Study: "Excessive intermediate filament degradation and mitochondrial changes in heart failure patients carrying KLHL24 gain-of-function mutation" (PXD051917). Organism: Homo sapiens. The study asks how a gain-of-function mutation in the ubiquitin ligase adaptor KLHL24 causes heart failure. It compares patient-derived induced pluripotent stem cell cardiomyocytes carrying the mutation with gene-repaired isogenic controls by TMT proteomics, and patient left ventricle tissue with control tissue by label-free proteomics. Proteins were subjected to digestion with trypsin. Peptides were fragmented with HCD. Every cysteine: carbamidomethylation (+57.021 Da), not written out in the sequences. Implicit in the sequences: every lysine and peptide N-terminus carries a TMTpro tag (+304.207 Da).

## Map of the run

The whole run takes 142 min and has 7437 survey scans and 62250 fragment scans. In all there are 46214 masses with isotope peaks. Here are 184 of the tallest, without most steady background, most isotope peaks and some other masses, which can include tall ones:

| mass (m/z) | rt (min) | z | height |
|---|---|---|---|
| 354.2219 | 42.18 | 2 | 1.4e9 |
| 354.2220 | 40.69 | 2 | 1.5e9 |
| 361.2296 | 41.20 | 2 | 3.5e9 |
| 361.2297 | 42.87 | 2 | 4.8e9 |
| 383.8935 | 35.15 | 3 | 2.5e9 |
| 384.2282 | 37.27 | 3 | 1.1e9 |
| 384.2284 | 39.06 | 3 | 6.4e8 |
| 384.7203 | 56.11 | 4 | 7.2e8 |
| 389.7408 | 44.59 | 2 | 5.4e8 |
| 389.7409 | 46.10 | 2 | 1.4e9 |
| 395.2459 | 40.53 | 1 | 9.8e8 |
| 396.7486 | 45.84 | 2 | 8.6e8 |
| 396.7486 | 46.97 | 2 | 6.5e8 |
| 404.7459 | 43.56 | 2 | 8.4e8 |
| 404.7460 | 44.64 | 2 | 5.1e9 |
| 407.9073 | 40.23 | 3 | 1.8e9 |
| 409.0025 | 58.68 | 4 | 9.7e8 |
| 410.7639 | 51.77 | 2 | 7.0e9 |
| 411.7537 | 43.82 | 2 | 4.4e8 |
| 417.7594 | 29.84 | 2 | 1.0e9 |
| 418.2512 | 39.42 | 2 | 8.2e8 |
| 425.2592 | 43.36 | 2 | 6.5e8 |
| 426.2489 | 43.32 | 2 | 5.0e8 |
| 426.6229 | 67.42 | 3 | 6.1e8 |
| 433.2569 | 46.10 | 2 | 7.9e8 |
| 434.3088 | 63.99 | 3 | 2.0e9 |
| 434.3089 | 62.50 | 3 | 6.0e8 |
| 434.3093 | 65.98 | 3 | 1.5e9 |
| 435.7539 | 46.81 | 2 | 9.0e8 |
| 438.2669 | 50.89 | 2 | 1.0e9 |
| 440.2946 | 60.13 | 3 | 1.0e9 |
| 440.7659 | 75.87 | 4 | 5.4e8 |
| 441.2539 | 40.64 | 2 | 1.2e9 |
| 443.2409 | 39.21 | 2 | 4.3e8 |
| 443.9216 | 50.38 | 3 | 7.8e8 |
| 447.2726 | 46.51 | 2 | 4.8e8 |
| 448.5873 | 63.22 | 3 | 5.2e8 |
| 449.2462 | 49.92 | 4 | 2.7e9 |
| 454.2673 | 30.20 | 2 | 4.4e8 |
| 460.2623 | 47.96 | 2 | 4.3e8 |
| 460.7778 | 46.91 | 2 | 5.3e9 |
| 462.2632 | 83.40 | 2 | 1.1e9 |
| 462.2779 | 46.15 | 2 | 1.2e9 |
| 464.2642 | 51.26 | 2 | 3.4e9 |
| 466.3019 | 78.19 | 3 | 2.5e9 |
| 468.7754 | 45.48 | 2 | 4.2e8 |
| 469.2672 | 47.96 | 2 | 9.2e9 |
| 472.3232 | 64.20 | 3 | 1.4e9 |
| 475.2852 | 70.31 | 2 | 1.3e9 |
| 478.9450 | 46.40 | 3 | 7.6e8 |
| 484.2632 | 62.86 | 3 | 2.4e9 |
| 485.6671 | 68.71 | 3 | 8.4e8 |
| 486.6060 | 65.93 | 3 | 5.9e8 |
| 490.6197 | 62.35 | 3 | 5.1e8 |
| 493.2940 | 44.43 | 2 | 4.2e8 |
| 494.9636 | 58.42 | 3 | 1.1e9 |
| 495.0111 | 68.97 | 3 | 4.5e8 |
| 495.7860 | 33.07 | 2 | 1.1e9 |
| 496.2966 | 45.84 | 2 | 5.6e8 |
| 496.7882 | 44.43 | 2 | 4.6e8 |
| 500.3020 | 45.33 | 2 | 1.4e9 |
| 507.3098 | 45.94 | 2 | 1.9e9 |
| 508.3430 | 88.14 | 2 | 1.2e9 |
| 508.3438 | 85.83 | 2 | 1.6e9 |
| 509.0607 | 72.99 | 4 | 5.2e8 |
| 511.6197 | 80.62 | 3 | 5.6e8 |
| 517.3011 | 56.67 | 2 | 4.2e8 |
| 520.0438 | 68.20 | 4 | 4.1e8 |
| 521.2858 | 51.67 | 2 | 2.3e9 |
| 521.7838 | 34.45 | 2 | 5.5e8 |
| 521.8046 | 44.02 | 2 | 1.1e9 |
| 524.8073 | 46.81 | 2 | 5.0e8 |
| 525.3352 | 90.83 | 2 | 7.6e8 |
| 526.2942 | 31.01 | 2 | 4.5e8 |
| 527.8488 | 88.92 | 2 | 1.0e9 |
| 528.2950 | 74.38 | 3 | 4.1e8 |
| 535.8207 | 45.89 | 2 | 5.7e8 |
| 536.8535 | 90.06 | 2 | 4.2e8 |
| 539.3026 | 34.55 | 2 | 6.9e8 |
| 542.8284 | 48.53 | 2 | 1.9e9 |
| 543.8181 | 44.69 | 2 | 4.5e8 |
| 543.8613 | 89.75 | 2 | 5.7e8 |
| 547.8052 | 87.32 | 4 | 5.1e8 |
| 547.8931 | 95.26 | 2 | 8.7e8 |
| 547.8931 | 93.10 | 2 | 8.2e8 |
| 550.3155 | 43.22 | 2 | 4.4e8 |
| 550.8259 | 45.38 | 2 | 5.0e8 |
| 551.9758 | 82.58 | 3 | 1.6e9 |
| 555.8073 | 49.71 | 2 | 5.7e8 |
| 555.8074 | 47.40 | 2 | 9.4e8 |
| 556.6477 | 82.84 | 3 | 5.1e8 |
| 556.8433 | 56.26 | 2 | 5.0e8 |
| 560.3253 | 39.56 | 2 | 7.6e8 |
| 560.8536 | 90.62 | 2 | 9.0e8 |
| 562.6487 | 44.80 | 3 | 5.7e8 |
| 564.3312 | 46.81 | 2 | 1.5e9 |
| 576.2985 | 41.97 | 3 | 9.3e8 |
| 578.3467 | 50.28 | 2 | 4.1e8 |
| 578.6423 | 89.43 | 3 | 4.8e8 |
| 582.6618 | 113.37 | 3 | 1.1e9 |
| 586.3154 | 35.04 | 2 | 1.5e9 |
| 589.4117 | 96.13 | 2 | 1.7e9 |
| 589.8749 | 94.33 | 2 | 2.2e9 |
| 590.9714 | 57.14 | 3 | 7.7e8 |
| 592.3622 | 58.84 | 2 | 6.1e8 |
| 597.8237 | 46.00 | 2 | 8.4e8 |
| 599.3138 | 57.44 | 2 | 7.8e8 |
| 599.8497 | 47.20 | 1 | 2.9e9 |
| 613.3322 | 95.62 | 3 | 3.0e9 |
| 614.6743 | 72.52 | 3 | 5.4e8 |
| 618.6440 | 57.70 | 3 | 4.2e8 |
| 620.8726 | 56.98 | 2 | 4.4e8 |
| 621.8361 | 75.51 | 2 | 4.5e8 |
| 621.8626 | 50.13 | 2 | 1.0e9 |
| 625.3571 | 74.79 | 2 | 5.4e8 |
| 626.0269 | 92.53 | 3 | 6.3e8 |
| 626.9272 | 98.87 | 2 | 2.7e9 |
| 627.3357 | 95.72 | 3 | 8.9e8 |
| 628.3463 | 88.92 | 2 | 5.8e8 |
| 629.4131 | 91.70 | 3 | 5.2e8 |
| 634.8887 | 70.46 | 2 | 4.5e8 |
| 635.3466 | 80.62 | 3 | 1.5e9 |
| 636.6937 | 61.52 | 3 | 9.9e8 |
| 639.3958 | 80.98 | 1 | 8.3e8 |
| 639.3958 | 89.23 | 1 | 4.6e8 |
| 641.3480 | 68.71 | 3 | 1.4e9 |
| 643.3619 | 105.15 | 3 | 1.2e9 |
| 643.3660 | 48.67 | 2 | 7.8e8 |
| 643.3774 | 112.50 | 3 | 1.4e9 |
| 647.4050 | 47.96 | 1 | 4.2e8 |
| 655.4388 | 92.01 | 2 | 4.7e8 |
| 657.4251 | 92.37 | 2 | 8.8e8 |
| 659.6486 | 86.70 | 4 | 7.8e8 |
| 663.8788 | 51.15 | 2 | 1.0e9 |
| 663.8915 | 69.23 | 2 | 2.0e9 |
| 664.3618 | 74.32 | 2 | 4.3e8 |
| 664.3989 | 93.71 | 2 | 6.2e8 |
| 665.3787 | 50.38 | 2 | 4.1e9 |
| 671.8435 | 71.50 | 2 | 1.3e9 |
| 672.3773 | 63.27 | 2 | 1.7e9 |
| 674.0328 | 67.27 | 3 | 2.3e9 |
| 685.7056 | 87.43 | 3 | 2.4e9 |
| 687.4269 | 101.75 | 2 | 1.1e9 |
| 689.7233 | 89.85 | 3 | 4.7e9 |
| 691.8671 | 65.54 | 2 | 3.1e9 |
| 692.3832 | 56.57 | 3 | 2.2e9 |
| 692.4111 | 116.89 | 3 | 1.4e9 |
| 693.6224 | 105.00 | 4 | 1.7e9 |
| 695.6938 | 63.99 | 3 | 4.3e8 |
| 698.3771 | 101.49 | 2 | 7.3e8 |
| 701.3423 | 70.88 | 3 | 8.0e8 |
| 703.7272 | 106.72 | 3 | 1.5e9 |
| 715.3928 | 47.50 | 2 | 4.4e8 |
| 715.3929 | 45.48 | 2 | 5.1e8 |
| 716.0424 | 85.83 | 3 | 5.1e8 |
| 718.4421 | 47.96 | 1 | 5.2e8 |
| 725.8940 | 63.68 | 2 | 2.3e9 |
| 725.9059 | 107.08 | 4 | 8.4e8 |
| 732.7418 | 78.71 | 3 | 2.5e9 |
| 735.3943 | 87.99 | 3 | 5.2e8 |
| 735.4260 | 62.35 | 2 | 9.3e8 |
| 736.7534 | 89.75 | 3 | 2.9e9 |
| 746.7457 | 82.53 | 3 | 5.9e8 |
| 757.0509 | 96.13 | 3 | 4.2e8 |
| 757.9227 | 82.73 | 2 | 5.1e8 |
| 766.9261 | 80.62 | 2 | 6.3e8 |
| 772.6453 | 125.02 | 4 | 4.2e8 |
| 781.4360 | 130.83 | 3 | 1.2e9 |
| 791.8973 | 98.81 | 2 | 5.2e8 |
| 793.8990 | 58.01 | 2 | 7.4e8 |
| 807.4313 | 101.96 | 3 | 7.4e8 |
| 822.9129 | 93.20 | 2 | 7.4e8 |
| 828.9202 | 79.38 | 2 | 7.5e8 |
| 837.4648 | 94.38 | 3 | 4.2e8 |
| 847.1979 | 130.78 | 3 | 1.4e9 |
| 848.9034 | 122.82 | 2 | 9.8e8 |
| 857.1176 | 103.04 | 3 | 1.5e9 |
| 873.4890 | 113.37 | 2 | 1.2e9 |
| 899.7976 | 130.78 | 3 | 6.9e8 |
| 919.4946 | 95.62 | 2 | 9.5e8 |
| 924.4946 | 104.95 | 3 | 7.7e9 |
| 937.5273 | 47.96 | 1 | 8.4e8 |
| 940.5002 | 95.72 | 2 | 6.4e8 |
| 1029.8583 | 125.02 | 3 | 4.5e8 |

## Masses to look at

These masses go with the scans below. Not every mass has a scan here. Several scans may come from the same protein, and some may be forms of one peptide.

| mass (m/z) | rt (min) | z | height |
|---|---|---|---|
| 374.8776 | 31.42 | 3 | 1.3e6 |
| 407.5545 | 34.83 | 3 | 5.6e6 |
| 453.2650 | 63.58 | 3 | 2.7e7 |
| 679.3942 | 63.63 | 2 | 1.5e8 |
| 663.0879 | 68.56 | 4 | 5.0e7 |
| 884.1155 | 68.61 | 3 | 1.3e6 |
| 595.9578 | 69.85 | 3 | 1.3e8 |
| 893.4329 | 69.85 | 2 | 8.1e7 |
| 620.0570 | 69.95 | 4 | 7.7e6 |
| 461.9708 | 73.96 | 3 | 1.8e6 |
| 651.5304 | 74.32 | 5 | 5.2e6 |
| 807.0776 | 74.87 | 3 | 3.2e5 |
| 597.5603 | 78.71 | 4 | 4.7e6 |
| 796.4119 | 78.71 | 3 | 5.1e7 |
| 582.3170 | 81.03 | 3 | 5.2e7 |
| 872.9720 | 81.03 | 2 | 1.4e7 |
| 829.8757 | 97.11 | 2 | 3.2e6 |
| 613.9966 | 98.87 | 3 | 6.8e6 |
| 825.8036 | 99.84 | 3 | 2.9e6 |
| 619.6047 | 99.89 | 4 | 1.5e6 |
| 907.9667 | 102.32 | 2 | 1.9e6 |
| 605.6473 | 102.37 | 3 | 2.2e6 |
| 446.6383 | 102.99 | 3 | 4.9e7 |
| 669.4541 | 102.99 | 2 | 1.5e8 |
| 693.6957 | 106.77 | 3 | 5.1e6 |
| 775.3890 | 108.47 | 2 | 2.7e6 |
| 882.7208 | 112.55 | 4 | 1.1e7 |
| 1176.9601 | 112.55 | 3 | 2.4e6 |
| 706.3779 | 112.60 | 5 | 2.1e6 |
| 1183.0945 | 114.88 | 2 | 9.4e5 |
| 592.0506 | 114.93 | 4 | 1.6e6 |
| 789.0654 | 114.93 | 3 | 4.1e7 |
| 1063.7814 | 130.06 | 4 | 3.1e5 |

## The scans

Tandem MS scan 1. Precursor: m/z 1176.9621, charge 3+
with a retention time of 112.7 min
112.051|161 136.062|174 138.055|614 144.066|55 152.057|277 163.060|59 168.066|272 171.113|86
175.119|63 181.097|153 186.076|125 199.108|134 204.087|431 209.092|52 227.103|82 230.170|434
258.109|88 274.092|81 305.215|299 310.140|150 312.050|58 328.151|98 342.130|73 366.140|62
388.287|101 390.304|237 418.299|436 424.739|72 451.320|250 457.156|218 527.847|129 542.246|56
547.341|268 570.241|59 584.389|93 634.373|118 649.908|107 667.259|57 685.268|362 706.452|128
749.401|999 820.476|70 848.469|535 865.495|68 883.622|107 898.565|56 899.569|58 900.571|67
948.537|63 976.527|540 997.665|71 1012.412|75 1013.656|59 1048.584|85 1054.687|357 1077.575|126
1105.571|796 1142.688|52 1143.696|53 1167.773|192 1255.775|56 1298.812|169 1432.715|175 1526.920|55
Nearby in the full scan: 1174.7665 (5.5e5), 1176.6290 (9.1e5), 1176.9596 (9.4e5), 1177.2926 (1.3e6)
Fragment matches:
  451.320 y1 +K
  883.622 y2 +K
  997.665 y3 +N
  1054.687 y4 +G
  527.847 y4++
  1167.773 y5 +L
  584.389 y5++
  1298.812 y6 +M
  649.908 y6++
  706.452 y7++ +I
  1526.920 y8 +D
  1048.584 y13++
  418.299 b1 +I
  547.341 b2 +E
  634.373 b3 +S
  749.401 b4 +D
  848.469 b5 +V
  976.527 b6 +Q
  1105.571 b7 +E
  1432.715 b10 +PTE
  390.304 a1
  820.476 a5
  948.537 a6
  1077.575 a7
  171.113 internal LG
  181.097 internal PT-H2O
  199.108 internal PT
  209.092 internal EP-H2O
  227.103 internal EP
  258.109 internal QE
  310.140 internal EPT-H2O
  328.151 internal EPT
  342.130 internal PED
  457.156 internal PEDD
  570.241 internal PEDDL
  685.268 internal PEDDLD
  305.215 cleaved tag
Call: IESDVQEPTEPEDDLDIMLGNKK isolated at M+1
ID confidence: almost certain
From: Eukaryotic translation initiation factor 2 subunit 2 (EIF2S2, P20042)

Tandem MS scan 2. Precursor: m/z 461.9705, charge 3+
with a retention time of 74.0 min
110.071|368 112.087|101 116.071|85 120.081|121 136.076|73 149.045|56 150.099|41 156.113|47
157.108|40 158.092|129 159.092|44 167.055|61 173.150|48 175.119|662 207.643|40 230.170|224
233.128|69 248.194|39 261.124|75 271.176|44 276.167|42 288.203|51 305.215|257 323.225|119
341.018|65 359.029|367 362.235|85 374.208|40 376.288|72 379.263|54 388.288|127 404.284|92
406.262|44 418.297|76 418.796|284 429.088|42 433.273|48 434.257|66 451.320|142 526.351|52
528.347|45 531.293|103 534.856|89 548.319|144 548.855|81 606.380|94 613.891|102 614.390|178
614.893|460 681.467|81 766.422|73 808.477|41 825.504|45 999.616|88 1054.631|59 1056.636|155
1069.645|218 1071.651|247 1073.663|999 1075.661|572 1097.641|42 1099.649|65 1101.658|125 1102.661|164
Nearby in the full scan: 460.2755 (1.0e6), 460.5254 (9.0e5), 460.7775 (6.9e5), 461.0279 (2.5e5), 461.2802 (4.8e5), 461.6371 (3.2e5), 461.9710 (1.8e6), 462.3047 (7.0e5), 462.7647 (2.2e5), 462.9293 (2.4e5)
Fragment matches: nothing assigned
Call: unknown

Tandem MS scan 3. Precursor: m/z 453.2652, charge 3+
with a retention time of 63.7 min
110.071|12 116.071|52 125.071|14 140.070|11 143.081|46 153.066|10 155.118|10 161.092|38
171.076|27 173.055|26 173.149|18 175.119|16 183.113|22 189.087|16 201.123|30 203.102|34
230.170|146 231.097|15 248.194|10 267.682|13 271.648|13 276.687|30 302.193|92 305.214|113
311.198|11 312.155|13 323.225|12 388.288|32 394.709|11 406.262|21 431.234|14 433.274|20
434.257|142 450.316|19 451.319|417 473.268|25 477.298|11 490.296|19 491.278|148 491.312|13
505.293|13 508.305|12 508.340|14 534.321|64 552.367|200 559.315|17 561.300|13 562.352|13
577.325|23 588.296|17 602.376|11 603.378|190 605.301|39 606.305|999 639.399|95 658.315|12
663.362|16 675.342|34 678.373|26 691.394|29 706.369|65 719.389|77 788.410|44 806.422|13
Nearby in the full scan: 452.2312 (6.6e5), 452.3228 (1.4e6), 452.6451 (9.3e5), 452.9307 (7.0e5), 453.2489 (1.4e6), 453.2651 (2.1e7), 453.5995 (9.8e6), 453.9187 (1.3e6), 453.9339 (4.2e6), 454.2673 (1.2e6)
Fragment matches:
  451.319 y1 +K
  552.367 y2 +T
  276.687 y2++
  639.399 y3 +S
  434.257 b1 +E
  491.278 b2 +G
  606.305 b3 +D
  719.389 b4 +L
  806.422 b5 +S
  267.682 y2-H2O++
  311.198 y3-H2O++
  473.268 b2-H2O
  588.296 b3-H2O
  788.410 b5-H2O
  406.262 a1
  691.394 a4
  161.092 internal ST-CO
  171.076 internal ST-H2O
  173.055 internal GD
  183.113 internal LS-H2O
  189.087 internal ST
  201.123 internal LS
  305.214 cleaved tag
Call: EGDLSTK
ID confidence: almost certain
From: Protein-glutamine gamma-glutamyltransferase 2 (TGM2, P21980)

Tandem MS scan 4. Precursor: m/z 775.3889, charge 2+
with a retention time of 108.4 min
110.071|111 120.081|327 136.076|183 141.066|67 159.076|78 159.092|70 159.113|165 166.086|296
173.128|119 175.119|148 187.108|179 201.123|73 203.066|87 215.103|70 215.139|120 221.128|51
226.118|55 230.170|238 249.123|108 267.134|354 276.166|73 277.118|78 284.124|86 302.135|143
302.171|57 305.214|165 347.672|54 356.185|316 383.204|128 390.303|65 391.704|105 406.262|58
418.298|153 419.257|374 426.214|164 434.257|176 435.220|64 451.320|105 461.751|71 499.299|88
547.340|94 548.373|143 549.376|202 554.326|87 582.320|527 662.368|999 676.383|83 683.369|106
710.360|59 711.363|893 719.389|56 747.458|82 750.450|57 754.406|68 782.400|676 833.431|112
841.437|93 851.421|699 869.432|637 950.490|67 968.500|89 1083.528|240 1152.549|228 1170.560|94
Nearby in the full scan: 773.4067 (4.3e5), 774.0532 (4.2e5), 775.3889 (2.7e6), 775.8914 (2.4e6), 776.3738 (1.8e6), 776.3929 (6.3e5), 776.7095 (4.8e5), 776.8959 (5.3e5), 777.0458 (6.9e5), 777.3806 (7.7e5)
Fragment matches:
  166.086 y1 +F
  267.134 y2 +T
  419.257 b1 +N
  582.320 b2 +Y
  711.363 b3 +E
  782.400 b4 +A
  869.432 b5 +S
  968.500 b6 +V
  1083.528 b7 +D
  1170.560 b8 +S
  249.123 y2-H2O
  851.421 b5-H2O
  950.490 b6-H2O
  1152.549 b8-H2O
  554.326 a2
  683.369 a3
  754.406 a4
  841.437 a5
  141.066 internal AS-H2O
  159.076 internal AS
  159.113 internal SV-CO
  173.128 internal SL-CO
  187.108 internal SV
  201.123 internal SL
  203.066 internal DS
  215.103 internal VD
  215.139 internal LT
  284.124 internal SVD-H2O
  302.135 internal SVD
  302.171 internal SLT
  120.081 immonium F
  136.076 immonium Y
  305.214 cleaved tag
Call: NYEASVDSLTF
ID confidence: almost certain
From: Protein-glutamine gamma-glutamyltransferase 2 (TGM2, P21980)

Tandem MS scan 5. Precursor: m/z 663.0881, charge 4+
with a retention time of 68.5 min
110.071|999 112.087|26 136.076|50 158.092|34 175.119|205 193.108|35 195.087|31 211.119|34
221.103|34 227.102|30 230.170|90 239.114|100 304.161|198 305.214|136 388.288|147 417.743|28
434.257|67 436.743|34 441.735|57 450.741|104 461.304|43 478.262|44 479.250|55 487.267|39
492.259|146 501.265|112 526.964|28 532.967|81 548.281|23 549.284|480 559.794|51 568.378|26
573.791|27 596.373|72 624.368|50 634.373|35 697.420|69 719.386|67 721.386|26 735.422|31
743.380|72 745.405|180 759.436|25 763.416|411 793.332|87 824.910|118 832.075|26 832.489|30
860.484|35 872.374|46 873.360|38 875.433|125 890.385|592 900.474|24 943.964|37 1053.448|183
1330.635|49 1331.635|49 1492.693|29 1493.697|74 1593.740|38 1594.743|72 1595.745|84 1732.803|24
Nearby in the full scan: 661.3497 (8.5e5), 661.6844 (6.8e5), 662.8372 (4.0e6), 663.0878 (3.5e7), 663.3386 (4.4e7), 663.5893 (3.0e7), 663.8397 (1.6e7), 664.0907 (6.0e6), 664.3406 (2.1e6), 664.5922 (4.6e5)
Fragment matches:
  175.119 y1 +R
  304.161 y2 +E
  793.332 y7
  890.385 y8 +P
  1053.448 y9 +Y
  743.380 y10++ +K
  824.910 y11++ +Y
  875.433 y12++ +T
  943.964 y13++ +H
  434.257 b1 +E
  549.284 b2 +D
  763.416 b4 +IT
  900.474 b5 +H
  450.741 b5++
  501.265 b6++ +T
  532.967 b8+++ +YK
  158.092 y1-NH3
  872.374 y8-H2O
  873.360 y8-NH3
  745.405 b4-H2O
  441.735 b5-H2O++
  492.259 b6-H2O++
  573.791 b7-H2O++
  634.373 a3
  735.422 a4
  211.119 internal TH-CO
  221.103 internal TH-H2O
  227.102 internal PE
  239.114 internal TH
  568.378 internal YK-CO
  596.373 internal YK
  697.420 internal TYK
  759.436 internal YKY
  860.484 internal TYKY
  110.071 immonium H
  112.087 immonium R-NH3
  136.076 immonium Y
  305.214 cleaved tag
Call: EDITHTYKYPEGSSEER
ID confidence: almost certain
From: Protein-glutamine gamma-glutamyltransferase 2 (TGM2, P21980)

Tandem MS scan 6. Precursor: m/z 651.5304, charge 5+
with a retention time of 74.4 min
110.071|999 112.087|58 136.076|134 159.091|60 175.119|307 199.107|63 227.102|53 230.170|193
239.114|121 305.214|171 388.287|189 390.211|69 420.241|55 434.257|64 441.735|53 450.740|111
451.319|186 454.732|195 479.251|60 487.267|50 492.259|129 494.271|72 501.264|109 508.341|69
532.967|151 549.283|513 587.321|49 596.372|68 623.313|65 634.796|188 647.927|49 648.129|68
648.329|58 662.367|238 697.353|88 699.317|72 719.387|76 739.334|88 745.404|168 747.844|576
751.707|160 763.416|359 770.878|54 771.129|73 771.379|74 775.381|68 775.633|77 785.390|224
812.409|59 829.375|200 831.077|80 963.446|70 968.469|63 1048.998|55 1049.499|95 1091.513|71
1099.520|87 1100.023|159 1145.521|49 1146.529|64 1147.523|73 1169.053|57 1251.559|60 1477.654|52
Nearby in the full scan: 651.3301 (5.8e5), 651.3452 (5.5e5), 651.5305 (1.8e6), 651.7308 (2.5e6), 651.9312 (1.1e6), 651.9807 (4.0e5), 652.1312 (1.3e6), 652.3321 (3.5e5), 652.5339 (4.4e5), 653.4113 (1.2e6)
Relative to scan 5, this peptide measures about 604.29 Da heavier. The peaks in common include that scan's b1, b2, b4, b5++, b6++, b8+++ and y1.
Fragment matches:
  175.119 y1 +R
  494.271 y4 +AFT
  623.313 y5 +E
  390.211 y6++ +R
  454.732 y7++ +E
  634.796 y11++
  699.317 y12++ +E
  747.844 y13++ +P
  829.375 y14++ +Y
  697.353 y15+++ +K
  751.707 y16+++ +Y
  785.390 y17+++ +T
  831.077 y18+++ +H
  434.257 b1 +E
  549.283 b2 +D
  662.367 b3 +I
  763.416 b4 +T
  450.740 b5++ +H
  501.264 b6++ +T
  532.967 b8+++ +YK
  587.321 b9+++ +Y
  1251.559 y11-NH3
  1477.654 y13-NH3
  739.334 y13-NH3++
  745.404 b4-H2O
  441.735 b5-H2O++
  492.259 b6-H2O++
  647.927 parent-H2O^5
  648.129 parent-NH3^5
  199.107 internal PE-CO
  227.102 internal PE
  239.114 internal TH
  596.372 internal YK
  110.071 immonium H
  112.087 immonium R-NH3
  136.076 immonium Y
  305.214 cleaved tag
  648.329 parent-NH3^5 M+1
Call: EDITHTYKYPEGSSEEREAFTR
ID confidence: almost certain
From: Protein-glutamine gamma-glutamyltransferase 2 (TGM2, P21980)

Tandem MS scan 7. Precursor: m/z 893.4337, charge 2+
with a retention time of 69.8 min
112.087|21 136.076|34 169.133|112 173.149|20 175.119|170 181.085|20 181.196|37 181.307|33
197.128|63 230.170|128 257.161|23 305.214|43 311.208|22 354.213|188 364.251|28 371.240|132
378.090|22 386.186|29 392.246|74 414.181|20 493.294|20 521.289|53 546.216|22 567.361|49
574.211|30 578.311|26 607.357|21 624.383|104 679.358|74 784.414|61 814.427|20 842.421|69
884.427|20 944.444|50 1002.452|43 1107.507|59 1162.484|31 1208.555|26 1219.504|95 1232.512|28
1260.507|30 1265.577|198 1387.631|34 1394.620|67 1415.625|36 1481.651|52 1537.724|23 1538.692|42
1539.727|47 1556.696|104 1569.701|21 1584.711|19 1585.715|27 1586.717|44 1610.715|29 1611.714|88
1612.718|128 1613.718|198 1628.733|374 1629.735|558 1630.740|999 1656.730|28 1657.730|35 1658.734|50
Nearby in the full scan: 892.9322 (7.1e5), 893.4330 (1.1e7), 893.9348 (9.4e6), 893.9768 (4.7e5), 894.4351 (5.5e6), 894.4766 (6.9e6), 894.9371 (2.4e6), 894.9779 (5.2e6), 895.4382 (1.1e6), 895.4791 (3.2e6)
Fragment matches:
  175.119 y1 +R
  371.240 y3 +PV
  567.361 y5 +PV
  624.383 y6 +G
  784.414 y7 +C
  944.444 y8 +C
  1107.507 y9 +Y
  1208.555 y10 +T
  1265.577 y11 +G
  1394.620 y12 +E
  392.246 b1 +S
  521.289 b2 +E
  578.311 b3 +G
  679.358 b4 +T
  842.421 b5 +Y
  1002.452 b6 +C
  1162.484 b7 +C
  1219.504 b8 +G
  1415.625 b10 +PV
  257.161 y2-NH3
  354.213 y3-NH3
  607.357 y6-NH3
  364.251 a1
  493.294 a2
  814.427 a5
  1387.631 a10
  884.427 parent-H2O++
  378.090 internal CCG
  414.181 internal CGPV
  112.087 immonium R-NH3
  136.076 immonium Y
  305.214 cleaved tag
Call: SEGTYCCGPVPVR
ID confidence: almost certain
From: Protein-glutamine gamma-glutamyltransferase 2 (TGM2, P21980)

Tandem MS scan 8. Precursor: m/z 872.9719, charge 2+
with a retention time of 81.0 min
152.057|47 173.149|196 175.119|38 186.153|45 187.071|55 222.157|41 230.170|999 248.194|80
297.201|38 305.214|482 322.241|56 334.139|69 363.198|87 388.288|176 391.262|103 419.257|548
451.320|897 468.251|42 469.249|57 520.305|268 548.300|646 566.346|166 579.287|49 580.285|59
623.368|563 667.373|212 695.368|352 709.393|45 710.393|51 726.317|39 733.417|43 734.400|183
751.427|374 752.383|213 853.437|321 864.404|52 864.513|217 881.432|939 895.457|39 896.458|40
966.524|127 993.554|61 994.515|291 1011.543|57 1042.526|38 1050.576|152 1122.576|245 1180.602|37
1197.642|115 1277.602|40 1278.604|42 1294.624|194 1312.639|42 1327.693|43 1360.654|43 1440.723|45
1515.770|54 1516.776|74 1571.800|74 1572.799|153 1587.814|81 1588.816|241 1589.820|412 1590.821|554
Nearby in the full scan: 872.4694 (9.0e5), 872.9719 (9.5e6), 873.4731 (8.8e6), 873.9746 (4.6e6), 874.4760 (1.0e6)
Fragment matches:
  451.320 y1 +K
  566.346 y2 +D
  623.368 y3 +G
  751.427 y4 +Q
  864.513 y5 +I
  993.554 y6 +E
  1050.576 y7 +G
  1197.642 y8 +F
  419.257 b1 +N
  548.300 b2 +E
  695.368 b3 +F
  752.383 b4 +G
  881.432 b5 +E
  994.515 b6 +I
  1122.576 b7 +Q
  1294.624 b9 +GD
  733.417 y4-H2O
  734.400 y4-NH3
  864.404 b5-NH3
  1277.602 b9-NH3
  391.262 a1
  520.305 a2
  667.373 a3
  853.437 a5
  966.524 a6
  187.071 internal GE
  334.139 internal EFG
  305.214 cleaved tag
  1278.604 b9-NH3 M+1
Call: NEFGEIQGDK
ID confidence: almost certain
From: Protein-glutamine gamma-glutamyltransferase 2 (TGM2, P21980)

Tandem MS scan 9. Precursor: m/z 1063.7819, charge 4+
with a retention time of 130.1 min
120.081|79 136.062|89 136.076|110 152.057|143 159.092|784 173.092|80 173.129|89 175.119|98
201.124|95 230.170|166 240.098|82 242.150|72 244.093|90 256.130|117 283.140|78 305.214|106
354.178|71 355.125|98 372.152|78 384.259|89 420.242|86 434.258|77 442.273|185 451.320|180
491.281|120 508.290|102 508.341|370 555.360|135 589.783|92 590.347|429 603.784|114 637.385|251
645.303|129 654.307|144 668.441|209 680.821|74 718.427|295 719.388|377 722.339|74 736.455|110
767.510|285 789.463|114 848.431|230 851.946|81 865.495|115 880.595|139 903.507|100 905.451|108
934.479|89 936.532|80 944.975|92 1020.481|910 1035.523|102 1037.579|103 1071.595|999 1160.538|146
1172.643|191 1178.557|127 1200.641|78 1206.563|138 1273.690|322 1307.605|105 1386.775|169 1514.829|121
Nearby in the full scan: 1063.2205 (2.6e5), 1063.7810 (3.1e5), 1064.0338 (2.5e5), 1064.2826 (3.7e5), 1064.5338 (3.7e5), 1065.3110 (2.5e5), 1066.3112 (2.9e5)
Fragment matches:
  175.119 y1 +R
  508.290 y4 +GLY
  718.427 y6 +PI
  789.463 y7 +A
  903.507 y8 +N
  1071.595 y10 +PA
  1172.643 y11 +T
  1273.690 y12 +T
  1386.775 y13 +L
  1514.829 y14 +Q
  420.242 b1 +D
  491.281 b2 +A
  590.347 b3 +V
  719.388 b4 +E
  848.431 b5 +E
  905.451 b6 +G
  1020.481 b7 +D
  1206.563 b8 +W
  1307.605 b9 +T
  173.092 internal TA
  173.129 internal TV-CO
  201.124 internal TV
  242.150 internal LQ
  244.093 internal DQ
  283.140 internal PAN
  354.178 internal PANA
  372.152 internal DQQ
  136.076 immonium Y
  159.092 immonium W
  305.214 cleaved tag
Call: DAVEEGDWTATVVDQQDCTLSLQLTTPANAPIGLYR
ID confidence: almost certain
From: Protein-glutamine gamma-glutamyltransferase 2 (TGM2, P21980)

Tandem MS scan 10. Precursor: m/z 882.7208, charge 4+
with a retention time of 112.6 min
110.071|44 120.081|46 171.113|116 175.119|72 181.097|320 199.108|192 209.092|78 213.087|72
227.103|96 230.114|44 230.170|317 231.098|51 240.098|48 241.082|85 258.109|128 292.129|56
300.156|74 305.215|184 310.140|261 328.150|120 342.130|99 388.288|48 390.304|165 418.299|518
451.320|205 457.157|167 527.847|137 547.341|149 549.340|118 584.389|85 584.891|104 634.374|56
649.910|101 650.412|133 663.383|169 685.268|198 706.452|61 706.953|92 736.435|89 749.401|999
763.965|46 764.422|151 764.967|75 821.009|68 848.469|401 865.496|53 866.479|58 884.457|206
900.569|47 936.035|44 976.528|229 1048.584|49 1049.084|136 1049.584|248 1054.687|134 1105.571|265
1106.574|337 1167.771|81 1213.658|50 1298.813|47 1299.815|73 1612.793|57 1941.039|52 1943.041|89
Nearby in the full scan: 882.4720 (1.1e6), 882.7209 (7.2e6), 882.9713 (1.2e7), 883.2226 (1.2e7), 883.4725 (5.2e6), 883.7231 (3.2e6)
Fragment matches:
  451.320 y1 +K
  1054.687 y4 +GNK
  527.847 y4++
  1167.771 y5 +L
  584.389 y5++
  1298.813 y6 +M
  649.910 y6++
  706.452 y7++ +I
  763.965 y8++ +D
  1048.584 y13++
  418.299 b1 +I
  547.341 b2 +E
  634.374 b3 +S
  749.401 b4 +D
  848.469 b5 +V
  976.528 b6 +Q
  1105.571 b7 +E
  390.304 a1
  171.113 internal LG
  181.097 internal PT-H2O
  199.108 internal PT
  209.092 internal EP-H2O
  213.087 internal TE-H2O
  227.103 internal EP
  230.114 internal QE-CO
  231.098 internal TE
  240.098 internal QE-H2O
  258.109 internal QE
  310.140 internal EPT-H2O
  328.150 internal EPT
  342.130 internal PED
  457.157 internal PEDD
  685.268 internal PEDDLD
  305.215 cleaved tag
  584.891 y5++ M+1
  650.412 y6++ M+1
  706.953 y7++ M+1
  1106.574 b7 M+1
  1299.815 y6 M+1
Call: IESDVQEPTEPEDDLDIMLGNKK
ID confidence: almost certain
From: Eukaryotic translation initiation factor 2 subunit 2 (EIF2S2, P20042)

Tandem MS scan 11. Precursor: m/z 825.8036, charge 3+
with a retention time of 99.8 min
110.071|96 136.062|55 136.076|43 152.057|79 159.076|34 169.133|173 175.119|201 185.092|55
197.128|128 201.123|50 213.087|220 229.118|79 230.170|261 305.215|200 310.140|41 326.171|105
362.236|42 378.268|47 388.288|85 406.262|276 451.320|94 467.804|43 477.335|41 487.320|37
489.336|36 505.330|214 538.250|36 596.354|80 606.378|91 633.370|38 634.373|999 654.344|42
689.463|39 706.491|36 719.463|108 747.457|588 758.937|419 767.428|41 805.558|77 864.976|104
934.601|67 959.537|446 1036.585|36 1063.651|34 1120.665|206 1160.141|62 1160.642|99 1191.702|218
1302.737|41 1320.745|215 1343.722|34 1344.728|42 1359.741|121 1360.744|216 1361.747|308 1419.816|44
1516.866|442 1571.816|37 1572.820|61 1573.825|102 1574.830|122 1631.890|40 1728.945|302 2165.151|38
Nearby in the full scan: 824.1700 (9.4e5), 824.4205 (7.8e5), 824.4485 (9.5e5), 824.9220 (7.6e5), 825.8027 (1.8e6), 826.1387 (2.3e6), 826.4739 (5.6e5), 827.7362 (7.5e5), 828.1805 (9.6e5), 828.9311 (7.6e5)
Fragment matches:
  175.119 y1 +R
  706.491 y3 +KV
  805.558 y4 +V
  934.601 y5 +E
  467.804 y5++
  1063.651 y6 +E
  1120.665 y7 +G
  1191.702 y8 +A
  596.354 y8++
  1320.745 y9 +E
  1419.816 y10 +V
  1516.866 y11 +P
  758.937 y11++
  1631.890 y12 +D
  1728.945 y13 +P
  864.976 y13++
  406.262 b1 +T
  505.330 b2 +V
  634.373 b3 +E
  747.457 b4 +I
  959.537 b6 +PD
  689.463 y3-NH3
  1302.737 y9-H2O
  487.320 b2-H2O
  378.268 a1
  477.335 a2
  606.378 a3
  719.463 a4
  169.133 internal PV-CO
  185.092 internal PD-CO
  197.128 internal PV
  201.123 internal VE-CO
  213.087 internal PD
  229.118 internal VE
  310.140 internal PDP
  326.171 internal IPD
  538.250 internal PDPVE
  305.215 cleaved tag
Call: TVEIPDPVEAGEEVKVR
ID confidence: almost certain
From: Protein-glutamine gamma-glutamyltransferase 2 (TGM2, P21980)

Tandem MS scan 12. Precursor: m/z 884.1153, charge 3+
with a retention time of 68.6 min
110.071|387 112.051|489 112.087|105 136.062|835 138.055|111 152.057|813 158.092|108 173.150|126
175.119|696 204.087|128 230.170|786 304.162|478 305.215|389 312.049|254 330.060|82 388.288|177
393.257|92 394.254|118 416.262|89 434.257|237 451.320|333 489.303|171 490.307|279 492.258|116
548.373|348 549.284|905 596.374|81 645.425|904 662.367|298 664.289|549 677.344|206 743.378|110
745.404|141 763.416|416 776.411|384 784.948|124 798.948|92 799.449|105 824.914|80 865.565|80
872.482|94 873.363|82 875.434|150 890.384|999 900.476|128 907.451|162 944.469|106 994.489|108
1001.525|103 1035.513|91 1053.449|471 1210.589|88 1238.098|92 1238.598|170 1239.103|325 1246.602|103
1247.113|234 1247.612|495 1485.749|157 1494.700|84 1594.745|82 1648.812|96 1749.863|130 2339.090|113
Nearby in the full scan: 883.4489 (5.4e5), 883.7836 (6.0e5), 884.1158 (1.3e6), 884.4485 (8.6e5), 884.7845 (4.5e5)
Fragment matches:
  175.119 y1 +R
  304.162 y2 +E
  664.289 y6
  890.384 y8 +PE
  1053.449 y9 +Y
  1485.749 y10 +K
  743.378 y10++
  1648.812 y11 +Y
  824.914 y11++
  1749.863 y12 +T
  875.434 y12++
  994.489 y14++ +TH
  434.257 b1 +E
  549.284 b2 +D
  662.367 b3 +I
  763.416 b4 +T
  900.476 b5 +H
  1001.525 b6 +T
  798.948 b8++ +YK
  158.092 y1-NH3
  873.363 y8-NH3
  745.404 b4-H2O
  492.258 b6-H2O++
  872.482 a5
  596.374 internal YK
  110.071 immonium H
  112.087 immonium R-NH3
  305.215 cleaved tag
  799.449 b8++ M+1
Call: EDITHTYKYPEGSSEER isolated at M+1
ID confidence: almost certain
From: Protein-glutamine gamma-glutamyltransferase 2 (TGM2, P21980)

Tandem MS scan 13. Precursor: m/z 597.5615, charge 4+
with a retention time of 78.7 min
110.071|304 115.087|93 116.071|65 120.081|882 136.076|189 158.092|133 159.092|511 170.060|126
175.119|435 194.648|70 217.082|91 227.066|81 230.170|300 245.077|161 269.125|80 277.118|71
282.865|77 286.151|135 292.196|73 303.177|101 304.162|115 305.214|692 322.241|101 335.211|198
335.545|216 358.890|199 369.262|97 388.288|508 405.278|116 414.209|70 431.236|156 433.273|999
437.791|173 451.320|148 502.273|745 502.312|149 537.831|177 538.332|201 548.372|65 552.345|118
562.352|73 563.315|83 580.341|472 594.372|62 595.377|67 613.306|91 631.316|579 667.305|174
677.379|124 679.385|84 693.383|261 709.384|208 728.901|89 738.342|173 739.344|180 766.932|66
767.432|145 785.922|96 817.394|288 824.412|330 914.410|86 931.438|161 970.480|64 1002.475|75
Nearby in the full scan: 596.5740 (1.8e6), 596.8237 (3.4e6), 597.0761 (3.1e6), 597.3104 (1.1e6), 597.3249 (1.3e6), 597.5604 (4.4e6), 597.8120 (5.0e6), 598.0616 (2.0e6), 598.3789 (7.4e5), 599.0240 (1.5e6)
Fragment matches:
  175.119 y1 +R
  303.177 y2 +Q
  431.236 y3 +Q
  502.273 y4 +A
  631.316 y5 +E
  817.394 y6 +W
  931.438 y7 +N
  1002.475 y8 +A
  433.273 b1 +Q
  580.341 b2 +F
  709.384 b3 +E
  824.412 b4 +D
  693.383 b6++ +EK
  728.901 b7++ +A
  785.922 b8++ +N
  158.092 y1-NH3
  286.151 y2-NH3
  414.209 y3-NH3
  613.306 y5-H2O
  914.410 y7-NH3
  563.315 b2-NH3
  970.480 b11-NH3++
  405.278 a1
  552.345 a2
  217.082 internal ED-CO
  227.066 internal ED-H2O
  245.077 internal ED
  277.118 internal FE
  562.352 internal EK
  677.379 internal DEK
  120.081 immonium F
  159.092 immonium W
  305.214 cleaved tag
Call: QFEDEKANWEAQQR
ID confidence: almost certain
From: Septin-7 (SEPTIN7, Q16181)

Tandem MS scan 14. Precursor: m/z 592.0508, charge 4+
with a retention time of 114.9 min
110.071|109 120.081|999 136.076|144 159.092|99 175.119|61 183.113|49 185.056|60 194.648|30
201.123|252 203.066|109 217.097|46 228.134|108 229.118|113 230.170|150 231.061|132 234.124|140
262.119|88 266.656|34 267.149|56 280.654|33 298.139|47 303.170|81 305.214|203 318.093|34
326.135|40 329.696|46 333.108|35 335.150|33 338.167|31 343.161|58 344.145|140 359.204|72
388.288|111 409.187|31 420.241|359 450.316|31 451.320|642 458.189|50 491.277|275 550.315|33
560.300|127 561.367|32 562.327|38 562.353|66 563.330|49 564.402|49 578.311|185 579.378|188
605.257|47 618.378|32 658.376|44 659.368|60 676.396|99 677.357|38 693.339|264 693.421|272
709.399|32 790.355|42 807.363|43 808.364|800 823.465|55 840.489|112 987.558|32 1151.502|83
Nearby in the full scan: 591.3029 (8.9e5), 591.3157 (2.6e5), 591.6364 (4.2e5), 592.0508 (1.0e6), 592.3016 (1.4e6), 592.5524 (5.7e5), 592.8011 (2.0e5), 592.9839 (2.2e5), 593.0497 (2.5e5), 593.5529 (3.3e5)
Fragment matches:
  451.320 y1 +K
  579.378 y2 +Q
  693.421 y3 +N
  840.489 y4 +F
  987.558 y5 +F
  420.241 b1 +D
  491.277 b2 +A
  578.311 b3 +S
  693.339 b4 +D
  808.364 b5 +D
  1151.502 b8 +LDD
  561.367 y2-H2O
  562.353 y2-NH3
  676.396 y3-NH3
  823.465 y4-NH3
  560.300 b3-H2O
  790.355 b5-H2O
  550.315 a3
  185.056 internal SD-H2O
  201.123 internal DL-CO
  203.066 internal SD
  228.134 internal LN
  229.118 internal DL
  231.061 internal DD
  234.124 internal NF-CO
  262.119 internal NF
  318.093 internal SDD
  343.161 internal DLN
  344.145 internal DDL
  409.187 internal NFF
  458.189 internal DDLN
  120.081 immonium F
  305.214 cleaved tag
Call: DASDDLDDLNFFNQK
ID confidence: almost certain
From: Eukaryotic translation initiation factor 2 subunit 2 (EIF2S2, P20042)

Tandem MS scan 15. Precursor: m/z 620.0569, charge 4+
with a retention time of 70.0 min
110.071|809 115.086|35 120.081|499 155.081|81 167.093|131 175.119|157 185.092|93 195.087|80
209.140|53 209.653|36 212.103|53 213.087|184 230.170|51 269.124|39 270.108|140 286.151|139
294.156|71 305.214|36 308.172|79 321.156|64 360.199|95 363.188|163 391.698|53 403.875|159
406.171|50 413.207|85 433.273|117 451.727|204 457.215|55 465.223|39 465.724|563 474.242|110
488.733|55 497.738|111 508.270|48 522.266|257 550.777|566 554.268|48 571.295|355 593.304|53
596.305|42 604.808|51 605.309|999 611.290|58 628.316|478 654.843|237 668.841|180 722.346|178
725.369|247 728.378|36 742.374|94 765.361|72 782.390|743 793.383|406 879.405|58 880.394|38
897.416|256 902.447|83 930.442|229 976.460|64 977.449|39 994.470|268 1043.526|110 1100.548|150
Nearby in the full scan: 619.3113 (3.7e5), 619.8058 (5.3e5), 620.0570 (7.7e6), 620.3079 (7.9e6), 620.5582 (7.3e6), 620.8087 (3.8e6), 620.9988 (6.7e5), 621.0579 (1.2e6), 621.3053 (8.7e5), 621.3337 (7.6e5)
Fragment matches:
  175.119 y1 +R
  360.199 y3 +GQ
  474.242 y4 +N
  571.295 y5 +P
  286.151 y5++
  628.316 y6 +G
  725.369 y7 +P
  363.188 y7++
  782.390 y8 +G
  391.698 y8++
  897.416 y9 +D
  994.470 y10 +P
  497.738 y10++
  433.273 b1 +Q
  593.304 b2 +C
  722.346 b3 +E
  793.383 b4 +A
  930.442 b5 +H
  465.724 b5++
  1043.526 b6 +L
  522.266 b6++
  1100.548 b7 +G
  550.777 b7++
  413.207 b8+++ +H
  668.841 b9++ +V
  742.374 b10++ +F
  457.215 y4-NH3
  554.268 y5-NH3
  611.290 y6-NH3
  765.361 y8-NH3
  879.405 y9-H2O
  880.394 y9-NH3
  976.460 y10-H2O
  977.449 y10-NH3
  488.733 y10-H2O++
  902.447 a5
  155.081 internal GP
  167.093 internal GH-CO
  185.092 internal PD-CO
  195.087 internal GH
  212.103 internal PN
  213.087 internal PD
  269.124 internal GPN
  270.108 internal PDG
  294.156 internal GHV
  308.172 internal HLG
  110.071 immonium H
  120.081 immonium F
  305.214 cleaved tag
Call: QCEAHLGHVFPDGPGPNGQR
ID confidence: almost certain
From: Methionine-R-sulfoxide reductase B2, mitochondrial (MSRB2, Q9Y3D2)

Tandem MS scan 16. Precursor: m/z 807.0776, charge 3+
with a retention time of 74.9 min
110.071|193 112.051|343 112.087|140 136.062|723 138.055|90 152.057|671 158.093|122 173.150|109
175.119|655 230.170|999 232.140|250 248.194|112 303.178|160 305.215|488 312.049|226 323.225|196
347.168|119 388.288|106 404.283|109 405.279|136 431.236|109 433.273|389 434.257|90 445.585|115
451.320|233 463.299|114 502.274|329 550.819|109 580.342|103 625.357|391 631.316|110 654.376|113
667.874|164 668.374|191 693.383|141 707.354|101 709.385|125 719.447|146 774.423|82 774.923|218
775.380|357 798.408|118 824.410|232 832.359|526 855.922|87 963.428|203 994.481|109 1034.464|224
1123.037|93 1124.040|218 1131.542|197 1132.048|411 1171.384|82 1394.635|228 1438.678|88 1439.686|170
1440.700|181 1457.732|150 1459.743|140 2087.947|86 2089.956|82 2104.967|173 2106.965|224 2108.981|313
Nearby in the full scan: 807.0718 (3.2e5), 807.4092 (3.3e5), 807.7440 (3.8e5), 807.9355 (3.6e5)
Compared with scan 13, the neutral mass is about 31.99 Da heavier. The peaks in common include that scan's b3, b4, b6++, y1, y2, y3, y4 and y5. Moved by the same mass: scan 13's y7 to 963.428, y8 to 1034.464.
Fragment matches:
  175.119 y1 +R
  303.178 y2 +Q
  431.236 y3 +Q
  502.274 y4 +A
  631.316 y5 +E
  963.428 y7 +NW[Dioxidation]
  1034.464 y8 +A
  798.408 y10++ +EK
  855.922 y11++ +D
  433.273 b1 +Q
  580.342 b2 +F
  709.385 b3 +E
  824.410 b4 +D
  693.383 b6++ +EK
  158.093 y1-NH3
  832.359 y6-NH3
  405.279 a1
  112.087 immonium R-NH3
  305.215 cleaved tag
Call: QFEDEKANW[Dioxidation]EAQQR
ID confidence: highly likely
From: Septin-7 (SEPTIN7, Q16181)

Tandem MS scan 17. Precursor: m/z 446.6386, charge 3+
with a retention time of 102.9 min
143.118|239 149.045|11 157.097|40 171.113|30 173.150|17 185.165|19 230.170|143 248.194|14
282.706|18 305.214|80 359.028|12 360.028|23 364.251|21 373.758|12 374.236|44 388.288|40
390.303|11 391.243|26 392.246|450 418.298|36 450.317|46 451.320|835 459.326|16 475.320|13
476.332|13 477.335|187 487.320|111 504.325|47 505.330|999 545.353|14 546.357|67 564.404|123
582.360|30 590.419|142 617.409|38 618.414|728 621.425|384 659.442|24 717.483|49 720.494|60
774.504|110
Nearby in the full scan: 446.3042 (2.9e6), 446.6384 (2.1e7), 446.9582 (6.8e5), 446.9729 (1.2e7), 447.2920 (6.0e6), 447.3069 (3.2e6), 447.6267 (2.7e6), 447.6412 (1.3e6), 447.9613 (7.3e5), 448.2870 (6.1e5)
Fragment matches:
  451.320 y1 +K
  564.404 y2 +L
  282.706 y2++
  621.425 y3 +G
  720.494 y4 +V
  392.246 b1 +S
  505.330 b2 +L
  618.414 b3 +I
  717.483 b4 +V
  774.504 b5 +G
  487.320 b2-H2O
  364.251 a1
  477.335 a2
  590.419 a3
  143.118 internal GL-CO
  157.097 internal VG
  171.113 internal GL
  305.214 cleaved tag
Call: SLIVGLK
ID confidence: almost certain
From: Protein-glutamine gamma-glutamyltransferase 2 (TGM2, P21980)

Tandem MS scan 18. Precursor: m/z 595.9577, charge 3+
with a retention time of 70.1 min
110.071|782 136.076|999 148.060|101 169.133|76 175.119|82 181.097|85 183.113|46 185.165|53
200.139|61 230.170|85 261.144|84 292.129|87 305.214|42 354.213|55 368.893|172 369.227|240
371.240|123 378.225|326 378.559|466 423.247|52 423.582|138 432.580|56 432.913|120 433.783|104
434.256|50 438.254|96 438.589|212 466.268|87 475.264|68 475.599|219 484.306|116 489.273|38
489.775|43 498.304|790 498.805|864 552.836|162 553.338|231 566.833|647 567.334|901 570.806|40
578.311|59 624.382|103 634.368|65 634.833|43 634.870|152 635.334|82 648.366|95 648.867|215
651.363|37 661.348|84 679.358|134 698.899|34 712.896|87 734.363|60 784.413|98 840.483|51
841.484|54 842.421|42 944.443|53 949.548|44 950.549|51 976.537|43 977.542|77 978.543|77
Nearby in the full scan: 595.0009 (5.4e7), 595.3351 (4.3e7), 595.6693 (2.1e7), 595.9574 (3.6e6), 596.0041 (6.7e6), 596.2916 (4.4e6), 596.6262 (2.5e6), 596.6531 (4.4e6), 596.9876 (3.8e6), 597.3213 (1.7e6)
Same neutral mass as scan 7, at another charge and at about the same time. Recurring here: scan 7's b3, b4, b5, y1, y3, y6, y7 and y8.
Fragment matches:
  175.119 y1 +R
  371.240 y3 +PV
  624.382 y6 +GPV
  784.413 y7 +C
  944.443 y8 +C
  578.311 b3 +SEG
  679.358 b4 +T
  842.421 b5 +Y
  354.213 y3-NH3
  661.348 b4-H2O
  651.363 a4
  136.076 immonium Y
  305.214 cleaved tag
Call: SEGTYCCGPVPVR
ID confidence: almost certain
From: Protein-glutamine gamma-glutamyltransferase 2 (TGM2, P21980)

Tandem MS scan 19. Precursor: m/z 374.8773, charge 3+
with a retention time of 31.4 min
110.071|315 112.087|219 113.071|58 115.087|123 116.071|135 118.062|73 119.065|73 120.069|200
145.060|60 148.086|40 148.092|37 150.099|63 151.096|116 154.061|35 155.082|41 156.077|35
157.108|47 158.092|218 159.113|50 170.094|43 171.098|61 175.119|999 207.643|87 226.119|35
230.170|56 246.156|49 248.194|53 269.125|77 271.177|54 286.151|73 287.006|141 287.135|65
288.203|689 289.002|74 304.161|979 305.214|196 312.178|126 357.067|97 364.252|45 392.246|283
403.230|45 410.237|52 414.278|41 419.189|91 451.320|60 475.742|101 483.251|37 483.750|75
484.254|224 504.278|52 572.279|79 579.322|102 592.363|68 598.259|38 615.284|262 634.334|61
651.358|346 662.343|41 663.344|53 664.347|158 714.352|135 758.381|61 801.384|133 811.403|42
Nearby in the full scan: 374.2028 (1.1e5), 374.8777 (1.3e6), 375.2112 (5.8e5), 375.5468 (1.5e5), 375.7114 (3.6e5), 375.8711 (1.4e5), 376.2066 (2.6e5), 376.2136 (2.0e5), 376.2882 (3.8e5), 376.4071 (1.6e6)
Fragment matches:
  175.119 y1 +R
  304.161 y2 +E
  419.189 y3 +D
  392.246 b1 +S
  410.237 b5++
  157.108 y1-H2O
  158.092 y1-NH3
  286.151 y2-H2O
  287.135 y2-NH3
  615.284 y5-NH3
  714.352 y6-NH3
  364.252 a1
  112.087 immonium R-NH3
  305.214 cleaved tag
Call: SVGRDER
ID confidence: almost certain
From: Protein-glutamine gamma-glutamyltransferase 2 (TGM2, P21980)

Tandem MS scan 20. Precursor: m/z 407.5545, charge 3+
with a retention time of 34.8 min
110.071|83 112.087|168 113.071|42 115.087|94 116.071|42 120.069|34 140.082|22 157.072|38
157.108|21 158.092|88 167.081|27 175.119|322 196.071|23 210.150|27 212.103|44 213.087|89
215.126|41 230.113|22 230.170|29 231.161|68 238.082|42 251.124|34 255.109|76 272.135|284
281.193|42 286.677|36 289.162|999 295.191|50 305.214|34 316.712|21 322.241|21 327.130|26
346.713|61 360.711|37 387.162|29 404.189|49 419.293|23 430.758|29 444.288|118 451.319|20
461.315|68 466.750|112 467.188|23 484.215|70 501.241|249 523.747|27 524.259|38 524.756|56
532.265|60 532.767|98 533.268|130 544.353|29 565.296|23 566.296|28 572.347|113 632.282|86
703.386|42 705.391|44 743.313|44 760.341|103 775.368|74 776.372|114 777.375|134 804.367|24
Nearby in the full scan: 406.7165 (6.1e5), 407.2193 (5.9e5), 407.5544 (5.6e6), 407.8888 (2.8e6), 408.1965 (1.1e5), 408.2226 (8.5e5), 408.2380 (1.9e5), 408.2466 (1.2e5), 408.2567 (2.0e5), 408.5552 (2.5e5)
Fragment matches:
  175.119 y1 +R
  289.162 y2 +N
  404.189 y3 +D
  501.241 y4 +P
  251.124 y4++
  632.282 y5 +M
  760.341 y6 +Q
  461.315 b1 +R
  231.161 b1++
  295.191 b2++ +Q
  360.711 b3++ +M
  466.750 b5++ +PD
  157.108 y1-H2O
  158.092 y1-NH3
  272.135 y2-NH3
  387.162 y3-NH3
  484.215 y4-NH3
  743.313 y6-NH3
  572.347 b2-NH3
  286.677 b2-NH3++
  703.386 b3-NH3
  213.087 internal PD
  327.130 internal PDN
  112.087 immonium R-NH3
  305.214 cleaved tag
Call: RQMPDNR
ID confidence: almost certain
From: Septin-7 (SEPTIN7, Q16181)

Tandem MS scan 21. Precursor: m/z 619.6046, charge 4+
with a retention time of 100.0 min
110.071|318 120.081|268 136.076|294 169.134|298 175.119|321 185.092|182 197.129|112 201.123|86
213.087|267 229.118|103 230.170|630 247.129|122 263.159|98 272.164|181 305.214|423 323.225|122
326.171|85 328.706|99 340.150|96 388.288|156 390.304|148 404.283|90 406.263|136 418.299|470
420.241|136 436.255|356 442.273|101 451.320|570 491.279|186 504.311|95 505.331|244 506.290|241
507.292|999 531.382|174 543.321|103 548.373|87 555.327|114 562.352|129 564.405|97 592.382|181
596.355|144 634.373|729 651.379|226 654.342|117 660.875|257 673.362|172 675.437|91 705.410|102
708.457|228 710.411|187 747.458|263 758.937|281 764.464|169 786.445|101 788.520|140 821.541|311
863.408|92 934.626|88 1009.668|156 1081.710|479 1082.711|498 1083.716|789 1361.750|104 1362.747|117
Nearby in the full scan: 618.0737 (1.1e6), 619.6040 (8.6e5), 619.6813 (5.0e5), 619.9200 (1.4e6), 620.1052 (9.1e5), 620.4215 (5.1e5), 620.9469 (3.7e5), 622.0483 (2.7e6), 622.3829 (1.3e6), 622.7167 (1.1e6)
The same neutral mass as scan 11, at another charge and at about the same time. Recurring here: scan 11's b1, b2, b3, b4, y1, y8++ and y11++.
Fragment matches:
  175.119 y1 +R
  596.355 y8++
  660.875 y9++ +E
  710.411 y10++ +V
  758.937 y11++ +P
  506.290 y11+++
  406.263 b1 +T
  505.331 b2 +V
  634.373 b3 +E
  747.458 b4 +I
  305.214 cleaved tag
Call: TVEIPDPVEAGEEVKVR
ID confidence: almost certain
From: Protein-glutamine gamma-glutamyltransferase 2 (TGM2, P21980)

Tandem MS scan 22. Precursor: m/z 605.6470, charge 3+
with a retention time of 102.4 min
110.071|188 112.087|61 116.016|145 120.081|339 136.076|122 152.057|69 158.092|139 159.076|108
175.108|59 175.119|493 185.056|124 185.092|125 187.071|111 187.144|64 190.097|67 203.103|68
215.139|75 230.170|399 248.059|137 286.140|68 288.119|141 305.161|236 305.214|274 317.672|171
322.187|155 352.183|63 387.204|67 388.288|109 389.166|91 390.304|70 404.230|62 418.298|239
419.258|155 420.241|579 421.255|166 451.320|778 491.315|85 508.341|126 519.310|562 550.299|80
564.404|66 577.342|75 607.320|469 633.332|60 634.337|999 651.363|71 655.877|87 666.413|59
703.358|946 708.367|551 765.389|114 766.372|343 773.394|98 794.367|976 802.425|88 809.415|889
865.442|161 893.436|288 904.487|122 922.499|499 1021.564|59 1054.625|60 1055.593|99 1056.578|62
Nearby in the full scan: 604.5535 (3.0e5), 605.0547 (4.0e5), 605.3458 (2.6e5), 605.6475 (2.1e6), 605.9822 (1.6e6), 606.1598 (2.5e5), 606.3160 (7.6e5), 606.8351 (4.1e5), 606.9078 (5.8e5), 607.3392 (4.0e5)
Fragment matches:
  175.119 y1 +R
  322.187 y2 +F
  421.255 y3 +V
  550.299 y4 +E
  607.320 y5 +G
  708.367 y6 +T
  809.415 y7 +T
  922.499 y8 +L
  1021.564 y9 +V
  420.241 b1 +D
  519.310 b2 +V
  634.337 b3 +D
  794.367 b4 +C
  893.436 b5 +V
  158.092 y1-NH3
  305.161 y2-NH3
  404.230 y3-NH3
  904.487 y8-H2O
  491.315 a2
  766.372 a4
  865.442 a5
  159.076 internal TG
  175.108 internal TT-CO
  185.092 internal TT-H2O
  187.071 internal GE
  187.144 internal LT-CO
  203.103 internal TT
  215.139 internal LT
  286.140 internal GEV
  288.119 internal TGE
  389.166 internal TTGE
  112.087 immonium R-NH3
  120.081 immonium F
  305.214 cleaved tag
Call: DVDCVLTTGEVFR
ID confidence: almost certain
From: Cytosolic iron-sulfur assembly component 3 (CIAO3, Q9H6Q4)

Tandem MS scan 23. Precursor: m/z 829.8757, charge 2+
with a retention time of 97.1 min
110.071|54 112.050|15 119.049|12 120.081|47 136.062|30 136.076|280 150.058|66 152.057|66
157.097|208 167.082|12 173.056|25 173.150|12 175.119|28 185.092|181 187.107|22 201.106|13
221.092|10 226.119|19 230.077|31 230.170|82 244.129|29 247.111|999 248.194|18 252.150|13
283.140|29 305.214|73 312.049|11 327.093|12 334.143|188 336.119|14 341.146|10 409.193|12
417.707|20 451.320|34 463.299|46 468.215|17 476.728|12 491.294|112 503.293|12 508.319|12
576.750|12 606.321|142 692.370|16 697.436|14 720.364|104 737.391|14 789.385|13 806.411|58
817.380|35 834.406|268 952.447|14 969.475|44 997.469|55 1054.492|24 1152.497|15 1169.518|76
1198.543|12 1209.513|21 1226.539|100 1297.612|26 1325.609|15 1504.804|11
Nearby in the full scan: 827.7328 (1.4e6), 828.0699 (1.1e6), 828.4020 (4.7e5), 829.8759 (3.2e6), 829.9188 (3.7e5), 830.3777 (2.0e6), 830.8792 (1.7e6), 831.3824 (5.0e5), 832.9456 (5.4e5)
Fragment matches:
  150.058 y1 +M
  247.111 y2 +P
  334.143 y3 +S
  491.294 b1 +W
  606.321 b2 +D
  720.364 b3 +N
  834.406 b4 +N
  997.469 b5 +Y
  1054.492 b6 +G
  1169.518 b7 +D
  1226.539 b8 +G
  1325.609 b9 +V
  817.380 b4-NH3
  1152.497 b7-NH3
  1209.513 b8-NH3
  463.299 a1
  692.370 a3
  806.411 a4
  969.475 a5
  1198.543 a8
  1297.612 a9
  157.097 internal GV
  167.082 internal SP-H2O
  173.056 internal GD
  185.092 internal SP
  187.107 internal VS
  221.092 internal YG
  226.119 internal GVS-H2O
  230.077 internal DN
  244.129 internal GVS
  336.119 internal YGD
  136.076 immonium Y
  305.214 cleaved tag
Call: WDNNYGDGVSPM
ID confidence: almost certain
From: Protein-glutamine gamma-glutamyltransferase 2 (TGM2, P21980)

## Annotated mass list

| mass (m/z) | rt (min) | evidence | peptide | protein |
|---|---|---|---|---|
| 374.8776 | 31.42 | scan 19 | SVGRDER | TGM2 |
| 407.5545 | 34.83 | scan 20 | RQMPDNR | SEPTIN7 |
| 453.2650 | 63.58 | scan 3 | EGDLSTK | TGM2 |
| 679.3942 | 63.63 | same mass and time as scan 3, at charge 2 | EGDLSTK | TGM2 |
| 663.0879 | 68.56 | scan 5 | EDITHTYKYPEGSSEER | TGM2 |
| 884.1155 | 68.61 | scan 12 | EDITHTYKYPEGSSEER isolated at M+1 | TGM2 |
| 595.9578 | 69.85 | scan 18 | SEGTYCCGPVPVR | TGM2 |
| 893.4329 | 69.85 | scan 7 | SEGTYCCGPVPVR | TGM2 |
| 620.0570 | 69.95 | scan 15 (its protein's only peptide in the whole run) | QCEAHLGHVFPDGPGPNGQR | MSRB2 (rests on one peptide) |
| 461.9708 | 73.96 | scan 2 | not assigned | - |
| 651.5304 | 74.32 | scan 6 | EDITHTYKYPEGSSEEREAFTR | TGM2 |
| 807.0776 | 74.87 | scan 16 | QFEDEKANW[Dioxidation]EAQQR | SEPTIN7 |
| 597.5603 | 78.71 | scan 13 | QFEDEKANWEAQQR | SEPTIN7 |
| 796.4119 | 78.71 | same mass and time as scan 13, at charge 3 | QFEDEKANWEAQQR | SEPTIN7 |
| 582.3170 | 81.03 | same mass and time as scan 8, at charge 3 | NEFGEIQGDK | TGM2 |
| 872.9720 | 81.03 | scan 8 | NEFGEIQGDK | TGM2 |
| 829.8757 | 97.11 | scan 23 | WDNNYGDGVSPM | TGM2 |
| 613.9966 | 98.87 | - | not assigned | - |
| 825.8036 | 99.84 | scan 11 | TVEIPDPVEAGEEVKVR | TGM2 |
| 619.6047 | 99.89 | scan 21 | TVEIPDPVEAGEEVKVR | TGM2 |
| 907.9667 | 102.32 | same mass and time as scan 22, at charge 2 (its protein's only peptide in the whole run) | DVDCVLTTGEVFR | CIAO3 (rests on one peptide) |
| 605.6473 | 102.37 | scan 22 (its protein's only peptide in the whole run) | DVDCVLTTGEVFR | CIAO3 (rests on one peptide) |
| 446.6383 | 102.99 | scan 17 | SLIVGLK | TGM2 |
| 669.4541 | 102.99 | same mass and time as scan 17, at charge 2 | SLIVGLK | TGM2 |
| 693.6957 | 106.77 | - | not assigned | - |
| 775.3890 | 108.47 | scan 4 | NYEASVDSLTF | TGM2 |
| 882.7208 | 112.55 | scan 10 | IESDVQEPTEPEDDLDIMLGNKK | EIF2S2 |
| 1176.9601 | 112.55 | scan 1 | IESDVQEPTEPEDDLDIMLGNKK isolated at M+1 | EIF2S2 |
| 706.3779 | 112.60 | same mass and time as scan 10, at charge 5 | IESDVQEPTEPEDDLDIMLGNKK | EIF2S2 |
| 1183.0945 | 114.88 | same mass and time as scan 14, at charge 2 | DASDDLDDLNFFNQK | EIF2S2 |
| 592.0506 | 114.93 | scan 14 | DASDDLDDLNFFNQK | EIF2S2 |
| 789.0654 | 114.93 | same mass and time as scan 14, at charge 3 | DASDDLDDLNFFNQK | EIF2S2 |
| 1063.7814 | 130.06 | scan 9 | DAVEEGDWTATVVDQQDCTLSLQLTTPANAPIGLYR | TGM2 |

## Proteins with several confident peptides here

- Scans 1, 10 and 14: 2 peptides of Eukaryotic translation initiation factor 2 subunit 2 (EIF2S2, P20042). These scans cover residues 65-79 and 103-125 of its 333 residues.
- Scans 3, 4, 5, 6, 7, 8, 9, 11, 12, 17, 18, 19, 21 and 23: 11 peptides of Protein-glutamine gamma-glutamyltransferase 2 (TGM2, P21980). These scans cover residues 49-59, 81-116, 241-252, 318-327, 365-377, 381-387, 419-425, 430-458 and 635-651 of its 687 residues.
- Scans 13, 16 and 20: 2 peptides of Septin-7 (SEPTIN7, Q16181). These scans cover residues 151-157 and 403-416 of its 437 residues.